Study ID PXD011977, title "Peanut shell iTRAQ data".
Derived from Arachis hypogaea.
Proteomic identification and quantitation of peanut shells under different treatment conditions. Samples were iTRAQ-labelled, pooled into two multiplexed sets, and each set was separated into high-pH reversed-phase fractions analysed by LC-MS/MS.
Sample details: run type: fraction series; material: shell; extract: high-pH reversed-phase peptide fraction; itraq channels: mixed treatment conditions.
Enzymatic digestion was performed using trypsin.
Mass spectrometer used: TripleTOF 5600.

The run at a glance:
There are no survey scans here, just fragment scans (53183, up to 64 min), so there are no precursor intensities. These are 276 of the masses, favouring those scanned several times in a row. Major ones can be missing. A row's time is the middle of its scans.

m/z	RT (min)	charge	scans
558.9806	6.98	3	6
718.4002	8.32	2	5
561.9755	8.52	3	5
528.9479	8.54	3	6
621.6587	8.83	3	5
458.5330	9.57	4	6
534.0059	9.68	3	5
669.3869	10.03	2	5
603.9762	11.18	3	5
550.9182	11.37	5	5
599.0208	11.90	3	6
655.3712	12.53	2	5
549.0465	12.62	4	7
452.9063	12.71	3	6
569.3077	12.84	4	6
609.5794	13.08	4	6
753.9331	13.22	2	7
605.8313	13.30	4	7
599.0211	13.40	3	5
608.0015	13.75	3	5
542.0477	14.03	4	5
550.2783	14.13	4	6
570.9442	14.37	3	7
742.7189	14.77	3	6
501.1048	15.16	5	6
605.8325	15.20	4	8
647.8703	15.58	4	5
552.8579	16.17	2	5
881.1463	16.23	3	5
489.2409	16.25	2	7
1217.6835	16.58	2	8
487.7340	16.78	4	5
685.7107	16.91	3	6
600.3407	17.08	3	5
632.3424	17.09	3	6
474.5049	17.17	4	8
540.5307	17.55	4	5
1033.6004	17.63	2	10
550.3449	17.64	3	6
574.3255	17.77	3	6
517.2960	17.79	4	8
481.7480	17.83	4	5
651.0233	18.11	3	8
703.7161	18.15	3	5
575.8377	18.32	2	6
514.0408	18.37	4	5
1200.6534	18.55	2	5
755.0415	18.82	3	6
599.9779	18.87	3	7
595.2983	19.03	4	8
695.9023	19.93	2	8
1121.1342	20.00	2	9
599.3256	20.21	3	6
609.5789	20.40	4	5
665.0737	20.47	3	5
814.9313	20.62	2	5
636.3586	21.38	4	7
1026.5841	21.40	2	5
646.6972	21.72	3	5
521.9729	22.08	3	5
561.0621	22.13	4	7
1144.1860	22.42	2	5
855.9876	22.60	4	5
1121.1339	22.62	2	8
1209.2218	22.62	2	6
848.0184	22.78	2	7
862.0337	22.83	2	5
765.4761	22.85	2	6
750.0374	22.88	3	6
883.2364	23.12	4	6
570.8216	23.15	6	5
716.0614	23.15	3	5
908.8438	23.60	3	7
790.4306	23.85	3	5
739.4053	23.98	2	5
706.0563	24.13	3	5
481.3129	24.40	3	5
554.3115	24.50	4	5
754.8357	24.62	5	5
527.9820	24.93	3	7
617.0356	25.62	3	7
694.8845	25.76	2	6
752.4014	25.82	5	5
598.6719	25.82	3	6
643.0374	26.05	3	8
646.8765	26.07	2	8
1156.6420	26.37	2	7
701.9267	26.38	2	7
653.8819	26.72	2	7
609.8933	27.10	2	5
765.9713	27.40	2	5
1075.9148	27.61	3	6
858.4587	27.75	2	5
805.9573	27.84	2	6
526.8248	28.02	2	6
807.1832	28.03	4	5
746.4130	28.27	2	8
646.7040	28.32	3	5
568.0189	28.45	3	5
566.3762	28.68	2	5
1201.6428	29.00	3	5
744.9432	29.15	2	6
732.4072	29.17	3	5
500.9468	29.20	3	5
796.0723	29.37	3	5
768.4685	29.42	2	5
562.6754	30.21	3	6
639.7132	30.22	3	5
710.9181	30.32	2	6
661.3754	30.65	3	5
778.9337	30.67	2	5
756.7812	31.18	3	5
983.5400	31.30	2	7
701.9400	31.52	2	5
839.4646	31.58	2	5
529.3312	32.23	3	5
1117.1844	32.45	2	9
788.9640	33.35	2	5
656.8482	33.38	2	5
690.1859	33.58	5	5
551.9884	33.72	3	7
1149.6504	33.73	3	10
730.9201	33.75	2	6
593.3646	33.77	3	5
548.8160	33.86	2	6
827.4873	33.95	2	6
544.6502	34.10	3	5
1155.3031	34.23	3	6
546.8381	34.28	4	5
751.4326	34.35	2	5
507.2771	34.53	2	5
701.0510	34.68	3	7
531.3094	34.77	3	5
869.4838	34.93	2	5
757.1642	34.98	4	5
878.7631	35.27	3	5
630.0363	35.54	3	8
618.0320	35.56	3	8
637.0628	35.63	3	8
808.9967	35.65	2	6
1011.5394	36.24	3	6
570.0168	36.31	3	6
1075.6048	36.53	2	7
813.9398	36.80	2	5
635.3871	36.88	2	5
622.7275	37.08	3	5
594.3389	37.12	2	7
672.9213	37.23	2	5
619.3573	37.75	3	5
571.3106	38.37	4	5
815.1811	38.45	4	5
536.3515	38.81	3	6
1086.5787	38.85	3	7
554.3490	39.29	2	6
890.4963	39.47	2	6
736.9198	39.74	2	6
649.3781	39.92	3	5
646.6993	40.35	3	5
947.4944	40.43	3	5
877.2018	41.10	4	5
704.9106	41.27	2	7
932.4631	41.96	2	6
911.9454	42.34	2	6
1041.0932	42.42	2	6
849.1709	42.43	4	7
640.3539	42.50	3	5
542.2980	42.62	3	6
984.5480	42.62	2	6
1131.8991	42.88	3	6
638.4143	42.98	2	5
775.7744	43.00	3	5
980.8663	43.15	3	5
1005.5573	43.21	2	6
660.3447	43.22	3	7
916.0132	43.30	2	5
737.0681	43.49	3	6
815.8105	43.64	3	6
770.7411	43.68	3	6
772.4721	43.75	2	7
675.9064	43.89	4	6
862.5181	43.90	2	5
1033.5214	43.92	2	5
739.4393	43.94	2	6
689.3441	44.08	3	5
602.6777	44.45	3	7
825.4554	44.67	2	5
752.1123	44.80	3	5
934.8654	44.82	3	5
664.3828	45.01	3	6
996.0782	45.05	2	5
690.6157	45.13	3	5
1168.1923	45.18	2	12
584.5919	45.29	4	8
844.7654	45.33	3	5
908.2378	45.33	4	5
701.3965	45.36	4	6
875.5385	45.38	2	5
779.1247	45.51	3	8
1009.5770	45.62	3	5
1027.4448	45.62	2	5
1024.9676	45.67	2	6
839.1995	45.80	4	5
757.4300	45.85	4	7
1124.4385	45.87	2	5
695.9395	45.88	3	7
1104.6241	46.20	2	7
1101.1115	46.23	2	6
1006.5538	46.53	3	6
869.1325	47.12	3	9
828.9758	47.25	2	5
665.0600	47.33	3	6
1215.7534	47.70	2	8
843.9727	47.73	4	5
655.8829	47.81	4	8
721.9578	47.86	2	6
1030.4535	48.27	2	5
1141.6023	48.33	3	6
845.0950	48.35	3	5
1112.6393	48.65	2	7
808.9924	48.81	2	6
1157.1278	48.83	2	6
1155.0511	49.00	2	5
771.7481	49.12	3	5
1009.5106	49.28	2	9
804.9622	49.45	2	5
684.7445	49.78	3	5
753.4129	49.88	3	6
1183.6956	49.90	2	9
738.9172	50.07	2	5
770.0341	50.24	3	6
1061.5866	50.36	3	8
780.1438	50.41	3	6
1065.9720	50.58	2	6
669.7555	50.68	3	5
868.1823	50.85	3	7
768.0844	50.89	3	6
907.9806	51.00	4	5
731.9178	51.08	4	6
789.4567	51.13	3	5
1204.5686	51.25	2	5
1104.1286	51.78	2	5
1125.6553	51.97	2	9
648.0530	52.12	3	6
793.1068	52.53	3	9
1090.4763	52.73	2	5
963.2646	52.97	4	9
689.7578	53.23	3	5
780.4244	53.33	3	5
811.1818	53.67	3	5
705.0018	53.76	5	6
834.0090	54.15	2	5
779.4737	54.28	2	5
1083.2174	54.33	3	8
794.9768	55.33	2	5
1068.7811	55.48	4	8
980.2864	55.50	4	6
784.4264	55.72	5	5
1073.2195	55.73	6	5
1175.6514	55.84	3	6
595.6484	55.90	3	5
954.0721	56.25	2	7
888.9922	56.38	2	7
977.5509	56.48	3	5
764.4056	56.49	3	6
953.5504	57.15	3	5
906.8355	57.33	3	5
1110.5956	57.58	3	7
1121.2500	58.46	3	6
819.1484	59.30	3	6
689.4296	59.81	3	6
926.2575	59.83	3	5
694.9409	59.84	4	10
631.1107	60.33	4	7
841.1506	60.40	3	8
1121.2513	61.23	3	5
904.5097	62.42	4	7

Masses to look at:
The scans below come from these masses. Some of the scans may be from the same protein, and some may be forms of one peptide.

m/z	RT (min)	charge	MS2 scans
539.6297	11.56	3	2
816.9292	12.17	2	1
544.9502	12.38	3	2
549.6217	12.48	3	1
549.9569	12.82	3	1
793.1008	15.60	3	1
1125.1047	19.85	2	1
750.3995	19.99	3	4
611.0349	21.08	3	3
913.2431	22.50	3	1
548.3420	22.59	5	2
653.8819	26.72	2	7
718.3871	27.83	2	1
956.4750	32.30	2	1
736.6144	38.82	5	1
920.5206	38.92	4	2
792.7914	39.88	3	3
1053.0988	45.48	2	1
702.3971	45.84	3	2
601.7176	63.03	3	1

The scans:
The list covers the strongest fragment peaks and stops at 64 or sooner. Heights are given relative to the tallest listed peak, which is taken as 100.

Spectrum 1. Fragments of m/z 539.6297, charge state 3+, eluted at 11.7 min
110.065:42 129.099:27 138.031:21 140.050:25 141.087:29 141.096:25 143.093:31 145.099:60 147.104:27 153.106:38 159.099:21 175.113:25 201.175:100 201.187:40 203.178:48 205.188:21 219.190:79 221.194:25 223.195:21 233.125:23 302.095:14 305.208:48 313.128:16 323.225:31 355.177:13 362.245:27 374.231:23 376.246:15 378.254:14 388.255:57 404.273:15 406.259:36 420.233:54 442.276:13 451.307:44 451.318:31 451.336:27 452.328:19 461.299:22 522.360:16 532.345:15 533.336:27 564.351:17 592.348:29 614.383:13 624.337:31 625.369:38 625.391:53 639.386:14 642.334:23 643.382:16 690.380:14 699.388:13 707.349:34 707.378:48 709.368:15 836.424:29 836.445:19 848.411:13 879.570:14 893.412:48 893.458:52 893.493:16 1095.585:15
Call: (+304.21)-TWDEGVSSK(+304.21) [fairly confident, 90%]
Assignments:
- 451.318: y1
- 564.351: a2
- 592.348: b2
- 625.391: y3
- 707.378: b3
- 836.424: b4
- 893.493: y6-NH3

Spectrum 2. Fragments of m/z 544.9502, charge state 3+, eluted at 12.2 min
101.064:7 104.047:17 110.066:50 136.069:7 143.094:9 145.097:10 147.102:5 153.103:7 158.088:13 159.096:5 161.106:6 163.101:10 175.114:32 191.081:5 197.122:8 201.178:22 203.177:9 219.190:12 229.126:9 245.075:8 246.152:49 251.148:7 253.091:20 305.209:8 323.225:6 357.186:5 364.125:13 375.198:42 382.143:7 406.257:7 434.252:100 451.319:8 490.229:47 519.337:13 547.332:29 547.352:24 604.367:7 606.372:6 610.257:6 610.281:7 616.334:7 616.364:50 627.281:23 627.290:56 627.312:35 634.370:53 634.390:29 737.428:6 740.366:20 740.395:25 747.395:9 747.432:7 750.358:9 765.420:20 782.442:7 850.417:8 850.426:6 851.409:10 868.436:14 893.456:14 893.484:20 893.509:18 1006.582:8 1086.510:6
Call: (+304.21)-ELSMQIHDEAR [confident, 99%]
Assignments:
- 229.126: y2-NH3
- 245.075: internal DE
- 246.152: y2
- 251.148: internal IH
- 253.091: internal HD
- 357.186: y3-H2O
- 375.198: y3
- 406.257: a1
- 434.252: b1
- 490.229: y4
- 519.337: a2
- 547.332: b2
- 606.372: a3
- 610.257: y5-NH3
- 616.364: b3-H2O
- 627.281: y5
- 634.370: b3
- 740.366: y6
- 747.395: b4-H2O
- 765.420: b4
- 850.417: y7-H2O
- 851.409: y7-NH3
- 868.436: y7
- 893.484: b5
- 1086.510: y9

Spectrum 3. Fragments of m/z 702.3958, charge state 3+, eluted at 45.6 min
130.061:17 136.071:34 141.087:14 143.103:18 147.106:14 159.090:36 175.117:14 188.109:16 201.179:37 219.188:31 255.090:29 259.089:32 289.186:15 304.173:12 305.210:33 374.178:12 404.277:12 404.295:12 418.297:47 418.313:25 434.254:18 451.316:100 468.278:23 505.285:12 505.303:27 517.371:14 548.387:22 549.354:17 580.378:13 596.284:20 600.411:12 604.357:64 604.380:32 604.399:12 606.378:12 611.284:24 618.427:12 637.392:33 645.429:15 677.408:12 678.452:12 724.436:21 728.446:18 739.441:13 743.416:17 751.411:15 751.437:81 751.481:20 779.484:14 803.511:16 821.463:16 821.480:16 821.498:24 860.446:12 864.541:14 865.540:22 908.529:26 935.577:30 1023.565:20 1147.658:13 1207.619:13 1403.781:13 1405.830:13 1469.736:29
Call: (+304.21)-EAVFLAFDSPSWK(+304.21) [confident, 99%]
Assignments:
- 159.090: Imm-W
- 305.210: tag ion
- 434.254: b1
- 451.316: y1
- 505.285: b2
- 604.357: b3
- 637.392: y2
- 724.436: y3
- 751.411: y10++
- 751.437: b4
- 821.480: y4
- 908.529: y5

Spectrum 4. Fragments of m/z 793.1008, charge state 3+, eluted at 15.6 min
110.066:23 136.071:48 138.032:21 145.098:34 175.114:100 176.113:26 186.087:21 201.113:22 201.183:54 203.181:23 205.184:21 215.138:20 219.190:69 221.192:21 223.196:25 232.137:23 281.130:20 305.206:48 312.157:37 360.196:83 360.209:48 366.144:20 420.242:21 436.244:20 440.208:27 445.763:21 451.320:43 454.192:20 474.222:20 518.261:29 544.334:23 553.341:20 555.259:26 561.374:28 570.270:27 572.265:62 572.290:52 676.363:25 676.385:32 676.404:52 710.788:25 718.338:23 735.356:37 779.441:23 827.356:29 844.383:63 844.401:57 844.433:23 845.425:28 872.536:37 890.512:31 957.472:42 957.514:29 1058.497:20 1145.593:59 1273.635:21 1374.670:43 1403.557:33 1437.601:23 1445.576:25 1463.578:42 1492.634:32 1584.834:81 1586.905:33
Call: K(+304.21)QDITITGASTLPNDEVDR [leaning, 80%]; else (+304.21)-KQDITITGASTLPNDEVDR [doubtful, 5%]
The fragments leave the site open.
Assignments under the best match:
- 445.763: b5++
- 518.261: y4
- 544.334: b2-NH3
- 561.374: b2
- 676.385: b3
- 735.356: y14-H2O++
- 827.356: y7-NH3
- 844.383: y7
- 890.512: b5
- 957.472: y8
- 1058.497: y9
- 1374.670: y13

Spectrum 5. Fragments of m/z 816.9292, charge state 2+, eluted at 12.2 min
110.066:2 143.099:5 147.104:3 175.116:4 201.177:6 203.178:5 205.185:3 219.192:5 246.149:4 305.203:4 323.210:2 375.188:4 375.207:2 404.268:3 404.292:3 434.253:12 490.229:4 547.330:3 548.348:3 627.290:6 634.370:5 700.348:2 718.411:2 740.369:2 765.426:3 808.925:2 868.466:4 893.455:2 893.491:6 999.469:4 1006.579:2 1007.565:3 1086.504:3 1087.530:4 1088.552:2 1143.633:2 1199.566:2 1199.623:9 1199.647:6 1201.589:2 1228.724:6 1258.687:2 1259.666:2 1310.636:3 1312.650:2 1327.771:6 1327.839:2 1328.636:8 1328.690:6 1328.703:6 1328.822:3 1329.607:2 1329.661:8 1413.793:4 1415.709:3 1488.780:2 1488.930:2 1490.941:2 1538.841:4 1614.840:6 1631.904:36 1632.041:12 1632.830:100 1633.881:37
Same neutral mass as scan 2, in a different charge state and at about the same time. Shared peaks include scan 2's b1, b2, b3, b4, y4, y5, y6 and y9.
Call: (+304.21)-ELSMQIHDEAR [fairly confident, 90%]
Assignments:
- 175.116: y1
- 434.253: b1
- 490.229: y4
- 547.330: b2
- 627.290: y5
- 634.370: b3
- 740.369: y6
- 765.426: b4
- 893.455: b5
- 999.469: y8
- 1086.504: y9
- 1143.633: b7
- 1199.566: y10
- 1632.830: precursor

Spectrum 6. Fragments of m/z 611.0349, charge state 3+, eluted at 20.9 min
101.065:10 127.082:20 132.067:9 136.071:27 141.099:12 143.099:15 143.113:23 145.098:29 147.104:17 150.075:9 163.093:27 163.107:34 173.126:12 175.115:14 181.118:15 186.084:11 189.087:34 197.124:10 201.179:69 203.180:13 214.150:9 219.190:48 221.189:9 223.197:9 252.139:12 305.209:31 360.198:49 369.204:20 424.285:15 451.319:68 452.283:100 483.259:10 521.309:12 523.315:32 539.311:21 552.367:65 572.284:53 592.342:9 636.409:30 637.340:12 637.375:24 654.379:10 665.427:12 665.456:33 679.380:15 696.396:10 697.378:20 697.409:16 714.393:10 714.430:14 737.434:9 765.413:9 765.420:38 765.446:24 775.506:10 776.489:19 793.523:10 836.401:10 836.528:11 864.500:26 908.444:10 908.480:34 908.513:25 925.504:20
Call: (+304.21)-FANQVMTVGQK(+304.21) [fairly confident, 85%]
Assignments:
- 424.285: a1
- 451.319: y1
- 452.283: b1
- 523.315: b2
- 636.409: y3
- 765.420: b4
- 836.528: y5
- 864.500: b5

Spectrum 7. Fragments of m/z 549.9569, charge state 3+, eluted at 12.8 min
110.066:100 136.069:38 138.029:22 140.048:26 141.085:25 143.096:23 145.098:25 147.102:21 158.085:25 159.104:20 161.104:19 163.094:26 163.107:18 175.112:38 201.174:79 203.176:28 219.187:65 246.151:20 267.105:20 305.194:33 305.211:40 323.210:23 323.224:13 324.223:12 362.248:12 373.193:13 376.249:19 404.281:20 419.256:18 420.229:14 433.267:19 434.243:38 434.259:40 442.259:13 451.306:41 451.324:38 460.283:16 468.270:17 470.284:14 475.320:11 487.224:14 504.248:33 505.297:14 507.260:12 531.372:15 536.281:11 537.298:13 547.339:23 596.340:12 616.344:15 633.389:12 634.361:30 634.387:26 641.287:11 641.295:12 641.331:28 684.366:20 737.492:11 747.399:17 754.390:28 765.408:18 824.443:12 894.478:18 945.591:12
Call: (+304.21)-ELSMQIHEEAR with an M+1 precursor [tentative, 60%]; else (+304.21)-ELSMQ(+0.98)IHEEAR [doubtful, 10%]
A deamidated peptide is hard to tell from a heavier isotope of the unmodified one.
Assignments under the best match:
- 305.211: tag ion
- 434.259: b1
- 487.224: y4-NH3
- 504.248: y4
- 547.339: b2
- 634.361: b3
- 641.295: y5
- 747.399: b4-H2O
- 754.390: y6
- 765.408: b4

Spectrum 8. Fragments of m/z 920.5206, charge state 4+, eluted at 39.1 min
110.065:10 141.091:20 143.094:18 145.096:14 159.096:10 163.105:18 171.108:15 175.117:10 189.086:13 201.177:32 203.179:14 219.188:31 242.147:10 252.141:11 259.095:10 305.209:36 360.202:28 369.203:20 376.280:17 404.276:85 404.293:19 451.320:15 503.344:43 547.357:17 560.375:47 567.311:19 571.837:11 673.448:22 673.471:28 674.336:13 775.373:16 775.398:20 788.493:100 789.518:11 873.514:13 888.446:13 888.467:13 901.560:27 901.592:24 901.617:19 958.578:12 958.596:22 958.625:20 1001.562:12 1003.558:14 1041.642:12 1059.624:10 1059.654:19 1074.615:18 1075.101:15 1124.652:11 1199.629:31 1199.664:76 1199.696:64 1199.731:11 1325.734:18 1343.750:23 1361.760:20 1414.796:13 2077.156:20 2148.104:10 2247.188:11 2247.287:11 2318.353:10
Call: (+304.21)-VVGIDLGTTNSAVAAMEGGK(+304.21)PTIITNAEGQR [confident, 99%]
Assignments:
- 175.117: y1
- 242.147: internal AVA
- 305.209: tag ion
- 360.202: y3
- 376.280: a1
- 404.276: b1
- 503.344: b2
- 560.375: b3
- 673.448: b4
- 775.373: y7
- 788.493: b5
- 888.446: y8
- 901.560: b6
- 958.596: b7
- 1041.642: b8-H2O
- 1059.624: b8
- 1199.629: y11
- 1343.750: b11-H2O
- 1361.760: b11
- 1414.796: b12-H2O
- 2148.104: y18
- 2247.188: y19

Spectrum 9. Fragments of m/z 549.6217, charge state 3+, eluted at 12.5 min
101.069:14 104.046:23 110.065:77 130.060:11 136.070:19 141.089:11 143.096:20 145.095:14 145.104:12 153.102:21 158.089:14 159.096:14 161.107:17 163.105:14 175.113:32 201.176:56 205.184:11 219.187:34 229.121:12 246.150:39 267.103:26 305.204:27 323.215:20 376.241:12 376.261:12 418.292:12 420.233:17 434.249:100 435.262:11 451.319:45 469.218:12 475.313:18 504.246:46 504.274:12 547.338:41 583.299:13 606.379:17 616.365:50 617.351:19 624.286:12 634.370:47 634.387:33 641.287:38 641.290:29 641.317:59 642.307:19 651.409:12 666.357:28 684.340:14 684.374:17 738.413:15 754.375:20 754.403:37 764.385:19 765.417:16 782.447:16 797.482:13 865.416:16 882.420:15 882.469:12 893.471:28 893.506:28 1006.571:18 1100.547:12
Call: (+304.21)-ELSMQIHEEAR [confident, 99%]
Assignments:
- 434.249: b1
- 504.246: y4
- 547.338: b2
- 606.379: a3
- 616.365: b3-H2O
- 634.370: b3
- 641.290: y5
- 754.375: y6
- 765.417: b4
- 865.416: y7-NH3
- 893.471: b5
- 1006.571: b6

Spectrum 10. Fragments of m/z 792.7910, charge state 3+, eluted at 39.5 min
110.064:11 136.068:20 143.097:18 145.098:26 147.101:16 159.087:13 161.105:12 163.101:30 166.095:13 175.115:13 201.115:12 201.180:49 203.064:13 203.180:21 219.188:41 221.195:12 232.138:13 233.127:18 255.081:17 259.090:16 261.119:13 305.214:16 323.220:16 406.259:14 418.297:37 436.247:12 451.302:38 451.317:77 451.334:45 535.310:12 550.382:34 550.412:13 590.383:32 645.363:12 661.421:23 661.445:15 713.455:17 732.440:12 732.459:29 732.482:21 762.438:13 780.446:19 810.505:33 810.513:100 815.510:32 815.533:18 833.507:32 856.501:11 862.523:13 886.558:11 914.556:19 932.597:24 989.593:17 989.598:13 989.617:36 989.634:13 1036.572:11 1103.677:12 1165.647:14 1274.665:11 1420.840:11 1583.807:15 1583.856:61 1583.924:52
Call: (+304.21)-TALAATVGIDSDFPYVK(+304.21) [confident, 99%]
Assignments:
- 305.214: tag ion
- 406.259: b1
- 451.317: y1
- 550.382: y2
- 590.383: b3
- 661.421: b4
- 713.455: y3
- 732.459: b5
- 810.505: y4
- 833.507: b6
- 914.556: b7-H2O
- 989.593: b8
- 1274.665: y8

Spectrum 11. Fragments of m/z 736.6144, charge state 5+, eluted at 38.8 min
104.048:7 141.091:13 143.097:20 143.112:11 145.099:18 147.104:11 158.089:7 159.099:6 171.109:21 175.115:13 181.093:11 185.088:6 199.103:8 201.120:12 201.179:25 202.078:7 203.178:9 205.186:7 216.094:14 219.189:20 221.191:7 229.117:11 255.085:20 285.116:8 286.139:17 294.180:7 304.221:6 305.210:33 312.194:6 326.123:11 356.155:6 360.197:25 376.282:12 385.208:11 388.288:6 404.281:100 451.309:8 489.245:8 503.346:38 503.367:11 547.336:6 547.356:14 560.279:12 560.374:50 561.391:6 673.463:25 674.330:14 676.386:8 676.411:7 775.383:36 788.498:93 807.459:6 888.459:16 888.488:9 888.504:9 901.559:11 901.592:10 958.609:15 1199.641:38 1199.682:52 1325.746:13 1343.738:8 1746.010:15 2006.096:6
The same neutral mass as scan 8, at another charge and at about the same time. Recurring here: scan 8's b4, b5, b6, b7, y3, y7, y8 and y11.
Call: (+304.21)-VVGIDLGTTNSAVAAMEGGK(+304.21)PTIITNAEGQR [fairly confident, 90%]
Assignments:
- 286.139: internal GID
- 312.194: internal PTI
- 360.197: y3
- 376.282: a1
- 385.208: internal VGID
- 404.281: b1
- 489.245: y4
- 503.346: b2
- 547.356: internal GGK(+304.21)
- 560.279: y5
- 560.374: b3
- 673.463: b4
- 674.330: y6
- 775.383: y7
- 788.498: b5
- 807.459: y12-H2O++
- 888.459: y8
- 901.559: b6
- 958.609: b7
- 1199.641: y11
- 1343.738: b11-H2O
- 1746.010: y14
- 2006.096: y16

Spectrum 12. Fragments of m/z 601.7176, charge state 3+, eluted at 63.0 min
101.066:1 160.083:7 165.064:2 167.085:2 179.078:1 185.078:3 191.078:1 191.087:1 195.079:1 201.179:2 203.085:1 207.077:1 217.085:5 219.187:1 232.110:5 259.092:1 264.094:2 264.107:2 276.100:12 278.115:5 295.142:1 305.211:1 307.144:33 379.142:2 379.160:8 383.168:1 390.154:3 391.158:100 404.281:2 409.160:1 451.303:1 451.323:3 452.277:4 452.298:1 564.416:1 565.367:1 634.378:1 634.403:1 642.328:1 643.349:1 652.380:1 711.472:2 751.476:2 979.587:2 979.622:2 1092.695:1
Call: (+304.21)-FISVLDLFIK(+304.21) [fairly confident, 90%]
Assignments:
- 451.323: y1
- 452.277: b1
- 564.416: y2
- 565.367: b2
- 634.378: b3-H2O
- 711.472: y3
- 751.476: b4
- 979.587: b6

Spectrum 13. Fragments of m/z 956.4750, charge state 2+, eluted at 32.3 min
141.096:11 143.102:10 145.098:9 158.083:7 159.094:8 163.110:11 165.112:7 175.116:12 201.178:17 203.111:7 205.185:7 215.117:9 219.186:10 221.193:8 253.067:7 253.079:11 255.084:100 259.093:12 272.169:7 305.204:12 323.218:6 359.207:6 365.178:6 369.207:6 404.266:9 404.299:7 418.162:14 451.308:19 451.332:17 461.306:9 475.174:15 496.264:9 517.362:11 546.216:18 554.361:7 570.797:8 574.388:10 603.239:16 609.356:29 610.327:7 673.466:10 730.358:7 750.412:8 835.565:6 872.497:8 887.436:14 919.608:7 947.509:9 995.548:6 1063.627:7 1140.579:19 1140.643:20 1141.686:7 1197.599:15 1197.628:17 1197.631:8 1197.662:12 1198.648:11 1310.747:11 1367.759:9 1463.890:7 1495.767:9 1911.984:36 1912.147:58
Call: none found

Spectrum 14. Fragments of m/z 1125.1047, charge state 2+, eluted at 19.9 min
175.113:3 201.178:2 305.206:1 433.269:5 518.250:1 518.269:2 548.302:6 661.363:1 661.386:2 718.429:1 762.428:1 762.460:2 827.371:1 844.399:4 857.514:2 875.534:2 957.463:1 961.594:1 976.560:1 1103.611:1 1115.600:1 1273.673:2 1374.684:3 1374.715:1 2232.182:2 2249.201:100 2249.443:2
Call: (+304.21)-QDITITGASTLPNDEVDR [fairly confident, 90%]
Assignments:
- 433.269: b1
- 518.250: y4
- 548.302: b2
- 661.386: b3
- 762.428: b4
- 857.514: b5-H2O
- 957.463: y8
- 976.560: b6

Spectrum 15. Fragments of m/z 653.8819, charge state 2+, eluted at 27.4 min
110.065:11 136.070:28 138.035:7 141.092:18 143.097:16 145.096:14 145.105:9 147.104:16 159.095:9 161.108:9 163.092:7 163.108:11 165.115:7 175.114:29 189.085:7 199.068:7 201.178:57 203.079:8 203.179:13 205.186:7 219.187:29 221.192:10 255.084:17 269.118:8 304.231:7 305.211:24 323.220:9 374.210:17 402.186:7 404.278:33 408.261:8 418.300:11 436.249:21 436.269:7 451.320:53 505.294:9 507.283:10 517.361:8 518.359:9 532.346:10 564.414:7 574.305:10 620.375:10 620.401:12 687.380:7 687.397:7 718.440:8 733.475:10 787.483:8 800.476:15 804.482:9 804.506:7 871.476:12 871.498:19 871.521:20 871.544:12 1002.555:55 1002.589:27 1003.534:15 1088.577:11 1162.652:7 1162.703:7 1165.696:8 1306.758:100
Call: (+304.21)-MALLAEAQR [fairly confident, 90%]
Assignments:
- 305.211: tag ion
- 374.210: y3
- 408.261: a1
- 436.249: b1
- 507.283: b2
- 574.305: y5
- 620.375: b3
- 687.380: y6
- 800.476: y7
- 804.506: b5
- 871.498: y8

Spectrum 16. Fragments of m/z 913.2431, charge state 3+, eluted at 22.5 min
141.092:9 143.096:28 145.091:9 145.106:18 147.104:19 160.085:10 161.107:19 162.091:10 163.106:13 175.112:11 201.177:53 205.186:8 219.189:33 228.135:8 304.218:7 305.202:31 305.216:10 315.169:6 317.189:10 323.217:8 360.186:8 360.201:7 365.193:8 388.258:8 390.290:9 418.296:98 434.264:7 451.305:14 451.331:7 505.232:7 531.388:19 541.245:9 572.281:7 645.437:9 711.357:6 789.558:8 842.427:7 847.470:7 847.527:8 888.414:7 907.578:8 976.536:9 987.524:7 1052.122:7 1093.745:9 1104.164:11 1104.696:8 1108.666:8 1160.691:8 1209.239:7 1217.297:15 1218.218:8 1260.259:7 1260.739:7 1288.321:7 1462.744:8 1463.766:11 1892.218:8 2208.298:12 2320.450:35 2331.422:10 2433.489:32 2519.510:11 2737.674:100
Call: (+304.21)-IINSDEVQSVVRPIK(+304.21)K(+304.21) [fairly confident, 90%]
Assignments:
- 418.296: b1
- 531.388: b2
- 847.470: b5
- 976.536: b6
- 1093.745: y4
- 1104.164: y14++
- 1160.691: y15++
- 2737.674: precursor

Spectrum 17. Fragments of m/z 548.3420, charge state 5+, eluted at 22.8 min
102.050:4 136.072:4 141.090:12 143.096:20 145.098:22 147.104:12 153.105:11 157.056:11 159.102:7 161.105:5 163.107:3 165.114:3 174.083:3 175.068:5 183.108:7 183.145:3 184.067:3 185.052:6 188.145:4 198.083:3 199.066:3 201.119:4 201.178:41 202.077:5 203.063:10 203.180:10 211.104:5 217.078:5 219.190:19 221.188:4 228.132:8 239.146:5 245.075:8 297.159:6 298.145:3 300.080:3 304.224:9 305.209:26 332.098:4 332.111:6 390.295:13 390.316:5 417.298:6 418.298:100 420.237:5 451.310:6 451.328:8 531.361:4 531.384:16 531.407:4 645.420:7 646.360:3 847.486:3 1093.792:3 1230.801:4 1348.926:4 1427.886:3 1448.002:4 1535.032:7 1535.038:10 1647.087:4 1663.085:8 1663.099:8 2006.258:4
The same neutral mass as scan 16, in a different charge state and at about the same time. Recurring here: scan 16's b1, b2 and b5.
Call: (+304.21)-IINSDEVQSVVRPIK(+304.21)K(+304.21) [confident, 99%]
Assignments:
- 332.111: internal SDE
- 390.295: a1
- 417.298: y5+++
- 418.298: b1
- 451.310: y1
- 531.384: b2
- 645.420: b3
- 847.486: b5
- 1348.926: y6
- 1448.002: y7
- 1535.032: y8
- 1663.085: y9
- 2006.258: y12

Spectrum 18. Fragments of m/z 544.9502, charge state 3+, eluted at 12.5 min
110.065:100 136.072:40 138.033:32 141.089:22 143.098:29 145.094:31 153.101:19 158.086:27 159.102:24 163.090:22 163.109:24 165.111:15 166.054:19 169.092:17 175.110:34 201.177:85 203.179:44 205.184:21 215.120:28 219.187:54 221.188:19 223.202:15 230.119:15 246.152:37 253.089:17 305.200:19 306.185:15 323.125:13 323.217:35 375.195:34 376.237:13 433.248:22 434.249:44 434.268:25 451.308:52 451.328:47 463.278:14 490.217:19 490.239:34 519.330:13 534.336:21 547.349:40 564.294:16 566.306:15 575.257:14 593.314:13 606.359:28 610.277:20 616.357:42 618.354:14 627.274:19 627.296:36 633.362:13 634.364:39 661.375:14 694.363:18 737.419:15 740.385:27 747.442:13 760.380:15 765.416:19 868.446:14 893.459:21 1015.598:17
Same precursor as scan 2 and at about the same time. Recurring here: scan 2's b1, b3, y2, y3, y4 and y5.
Call: (+304.21)-ELSMQIHDEAR [confident, 99%]
Assignments:
- 246.152: y2
- 375.195: y3
- 434.249: b1
- 490.217: y4
- 519.330: a2
- 606.359: a3
- 616.357: b3-H2O
- 627.274: y5
- 634.364: b3
- 893.459: b5

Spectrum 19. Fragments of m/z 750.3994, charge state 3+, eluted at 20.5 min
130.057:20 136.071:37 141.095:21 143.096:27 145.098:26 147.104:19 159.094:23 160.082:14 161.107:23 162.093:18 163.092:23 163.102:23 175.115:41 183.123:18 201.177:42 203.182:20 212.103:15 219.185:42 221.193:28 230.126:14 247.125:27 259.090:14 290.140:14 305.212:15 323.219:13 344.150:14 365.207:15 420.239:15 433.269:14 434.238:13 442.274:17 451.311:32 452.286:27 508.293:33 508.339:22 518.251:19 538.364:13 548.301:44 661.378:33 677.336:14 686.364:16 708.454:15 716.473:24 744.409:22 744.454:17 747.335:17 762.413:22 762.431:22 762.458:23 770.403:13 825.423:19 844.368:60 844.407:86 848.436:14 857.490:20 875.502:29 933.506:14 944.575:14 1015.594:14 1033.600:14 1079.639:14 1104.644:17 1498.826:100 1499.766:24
Same neutral mass as scan 14, at another charge. Shared peaks include scan 14's b1, b2, b3, b4 and y4.
Call: (+304.21)-QDITITGASTLPNDEVDR [confident, 99%]
Assignments:
- 175.115: y1
- 290.140: y2
- 305.212: tag ion
- 433.269: b1
- 518.251: y4
- 548.301: b2
- 661.378: b3
- 744.409: b4-H2O
- 747.335: y6
- 762.431: b4
- 844.368: y7
- 857.490: b5-H2O
- 875.502: b5
- 1033.600: b7

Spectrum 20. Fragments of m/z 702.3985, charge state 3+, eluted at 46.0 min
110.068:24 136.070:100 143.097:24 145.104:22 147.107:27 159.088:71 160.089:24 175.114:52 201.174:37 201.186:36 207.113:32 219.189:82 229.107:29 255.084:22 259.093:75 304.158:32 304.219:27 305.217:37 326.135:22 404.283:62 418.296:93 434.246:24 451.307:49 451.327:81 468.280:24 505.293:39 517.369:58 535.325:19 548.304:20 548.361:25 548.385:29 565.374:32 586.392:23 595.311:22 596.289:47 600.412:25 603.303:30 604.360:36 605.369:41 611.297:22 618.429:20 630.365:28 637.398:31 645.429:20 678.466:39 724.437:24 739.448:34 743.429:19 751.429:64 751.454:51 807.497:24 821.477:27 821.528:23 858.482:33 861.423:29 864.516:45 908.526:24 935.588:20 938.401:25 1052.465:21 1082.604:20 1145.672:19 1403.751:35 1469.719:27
Same precursor as scan 3 and at about the same time. The peaks in common include that scan's b2, b3, b4, y1, y2, y3, y4 and y5.
Call: (+304.21)-EAVFLAFDSPSWK(+304.21) [confident, 99%]
Assignments:
- 451.327: y1
- 505.293: b2
- 604.360: b3
- 637.398: y2
- 724.437: y3
- 751.429: b4
- 821.477: y4
- 864.516: b5
- 908.526: y5
- 1082.604: b7

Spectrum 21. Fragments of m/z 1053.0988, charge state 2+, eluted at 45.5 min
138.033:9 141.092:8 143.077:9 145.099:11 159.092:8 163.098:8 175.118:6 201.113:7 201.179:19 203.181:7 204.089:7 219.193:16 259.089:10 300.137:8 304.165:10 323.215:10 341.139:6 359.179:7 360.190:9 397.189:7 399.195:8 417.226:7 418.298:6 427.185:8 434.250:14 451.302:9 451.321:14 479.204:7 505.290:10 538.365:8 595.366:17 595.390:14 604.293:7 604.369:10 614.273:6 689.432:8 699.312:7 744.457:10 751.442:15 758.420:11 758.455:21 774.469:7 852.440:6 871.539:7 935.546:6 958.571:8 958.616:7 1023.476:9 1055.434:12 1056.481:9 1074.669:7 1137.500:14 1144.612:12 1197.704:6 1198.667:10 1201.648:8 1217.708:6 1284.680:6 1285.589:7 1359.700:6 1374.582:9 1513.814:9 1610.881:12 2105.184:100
Same neutral mass as scan 20, at another charge. Shared peaks include that scan's b2, b3, b4 and y1.
Call: (+304.21)-EAVFLAFDSPSWK(+304.21) [fairly confident, 90%]
Assignments:
- 159.092: Imm-W
- 434.250: b1
- 451.321: y1
- 505.290: b2
- 604.369: b3
- 751.442: b4
- 935.546: b6
- 1284.680: b9

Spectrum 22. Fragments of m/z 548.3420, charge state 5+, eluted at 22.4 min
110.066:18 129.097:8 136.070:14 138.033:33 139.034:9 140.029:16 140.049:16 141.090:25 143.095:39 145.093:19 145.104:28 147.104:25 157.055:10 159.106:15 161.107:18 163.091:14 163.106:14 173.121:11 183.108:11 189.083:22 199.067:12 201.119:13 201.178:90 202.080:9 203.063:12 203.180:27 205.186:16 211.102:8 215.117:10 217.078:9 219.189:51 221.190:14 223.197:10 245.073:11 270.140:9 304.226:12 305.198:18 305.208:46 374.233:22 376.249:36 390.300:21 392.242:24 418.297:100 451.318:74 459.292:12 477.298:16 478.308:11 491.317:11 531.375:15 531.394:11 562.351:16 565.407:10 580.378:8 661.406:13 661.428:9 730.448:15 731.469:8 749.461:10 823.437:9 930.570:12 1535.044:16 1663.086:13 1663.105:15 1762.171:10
The same precursor as scan 17 and at about the same time. Recurring here: scan 17's b1, b2, y1, y8 and y9.
Call: (+304.21)-IINSDEVQSVVRPIK(+304.21)K(+304.21) [fairly confident, 90%]
Assignments:
- 390.300: a1
- 418.297: b1
- 451.318: y1
- 531.375: b2
- 1535.044: y8
- 1663.086: y9
- 1762.171: y10

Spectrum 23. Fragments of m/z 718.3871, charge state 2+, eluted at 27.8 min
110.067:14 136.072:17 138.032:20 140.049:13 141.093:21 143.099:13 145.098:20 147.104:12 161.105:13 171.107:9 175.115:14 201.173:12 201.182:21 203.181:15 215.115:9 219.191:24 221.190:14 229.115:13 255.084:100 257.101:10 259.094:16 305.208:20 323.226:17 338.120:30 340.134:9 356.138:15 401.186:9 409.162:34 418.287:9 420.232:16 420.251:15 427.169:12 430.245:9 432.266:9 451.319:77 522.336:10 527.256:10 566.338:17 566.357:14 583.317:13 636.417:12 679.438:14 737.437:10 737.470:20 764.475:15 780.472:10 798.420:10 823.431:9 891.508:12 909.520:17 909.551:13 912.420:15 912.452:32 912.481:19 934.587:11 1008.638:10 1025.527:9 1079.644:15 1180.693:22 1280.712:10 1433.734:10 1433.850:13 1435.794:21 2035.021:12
Call: no peptide assigned

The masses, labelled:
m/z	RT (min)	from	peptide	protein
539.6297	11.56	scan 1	(+304.21)-TWDEGVSSK(+304.21)	Glutaredoxin-dependent peroxiredoxin (A0A444ZCL3)
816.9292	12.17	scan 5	(+304.21)-ELSMQIHDEAR	a variant or close relative of RNA helicase (A0A444ZBY6)
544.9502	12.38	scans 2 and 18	(+304.21)-ELSMQIHDEAR	a variant or close relative of RNA helicase (A0A444ZBY6)
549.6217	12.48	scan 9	(+304.21)-ELSMQIHEEAR	RNA helicase (A0A444ZBY6)
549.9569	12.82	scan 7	(+304.21)-ELSMQIHEEAR with an M+1 precursor (uncertain)	RNA helicase (A0A444ZBY6), if the peptide is right
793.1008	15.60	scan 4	K(+304.21)QDITITGASTLPNDEVDR (site uncertain)	Uncharacterized protein (A0A444ZC42)
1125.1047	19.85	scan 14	(+304.21)-QDITITGASTLPNDEVDR	Uncharacterized protein (A0A444ZC42)
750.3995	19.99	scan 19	(+304.21)-QDITITGASTLPNDEVDR	Uncharacterized protein (A0A444ZC42)
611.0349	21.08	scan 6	(+304.21)-FANQVMTVGQK(+304.21)	Vesicle-fusing ATPase (A0A444ZWR3)
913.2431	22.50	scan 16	(+304.21)-IINSDEVQSVVRPIK(+304.21)K(+304.21)	Large ribosomal subunit protein uL4 C-terminal domain-containing protein (A0A445AGJ8)
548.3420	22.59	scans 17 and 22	(+304.21)-IINSDEVQSVVRPIK(+304.21)K(+304.21)	Large ribosomal subunit protein uL4 C-terminal domain-containing protein (A0A445AGJ8)
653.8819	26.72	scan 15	(+304.21)-MALLAEAQR	Large ribosomal subunit protein uL4 C-terminal domain-containing protein (A0A445AGJ8)
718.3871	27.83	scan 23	unknown	-
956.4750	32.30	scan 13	unknown	-
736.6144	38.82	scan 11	(+304.21)-VVGIDLGTTNSAVAAMEGGK(+304.21)PTIITNAEGQR	Uncharacterized protein (A0A444ZC42)
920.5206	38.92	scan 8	(+304.21)-VVGIDLGTTNSAVAAMEGGK(+304.21)PTIITNAEGQR	Uncharacterized protein (A0A444ZC42)
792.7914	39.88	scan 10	(+304.21)-TALAATVGIDSDFPYVK(+304.21)	Vesicle-fusing ATPase (A0A444ZWR3)
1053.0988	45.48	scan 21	(+304.21)-EAVFLAFDSPSWK(+304.21)	Proteasome activator subunit 4 (A0A445EW91)
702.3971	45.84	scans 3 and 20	(+304.21)-EAVFLAFDSPSWK(+304.21)	Proteasome activator subunit 4 (A0A445EW91)
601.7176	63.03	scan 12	(+304.21)-FISVLDLFIK(+304.21)	Proteasome activator subunit 4 (A0A445EW91)

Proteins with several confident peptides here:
- Scans 2, 5, 9 and 18: 2 peptides of RNA helicase (Ahy_B04g069226, A0A444ZBY6) or of its close relatives. Scan 7 may belong here too.
- Scans 3, 12, 20 and 21: 2 peptides of Proteasome activator subunit 4 (Ahy_A01g004510, A0A445EW91). These scans cover residues 48-57 and 696-708 of its 1810 residues.
- Scans 4, 8, 11, 14 and 19: 3 peptides of Uncharacterized protein (Ahy_B04g069270, A0A444ZC42). These scans cover residues 71-101 and 558-576 of its 842 residues.
- Scans 6 and 10: 2 peptides of Vesicle-fusing ATPase (Ahy_B03g063224, A0A444ZWR3). These scans cover residues 141-151 and 553-569 of its 748 residues.
- Scans 15, 16, 17 and 22: 2 peptides of Large ribosomal subunit protein uL4 C-terminal domain-containing protein (Ahy_B02g059350, A0A445AGJ8). These scans cover residues 298-313 and 344-352 of its 406 residues.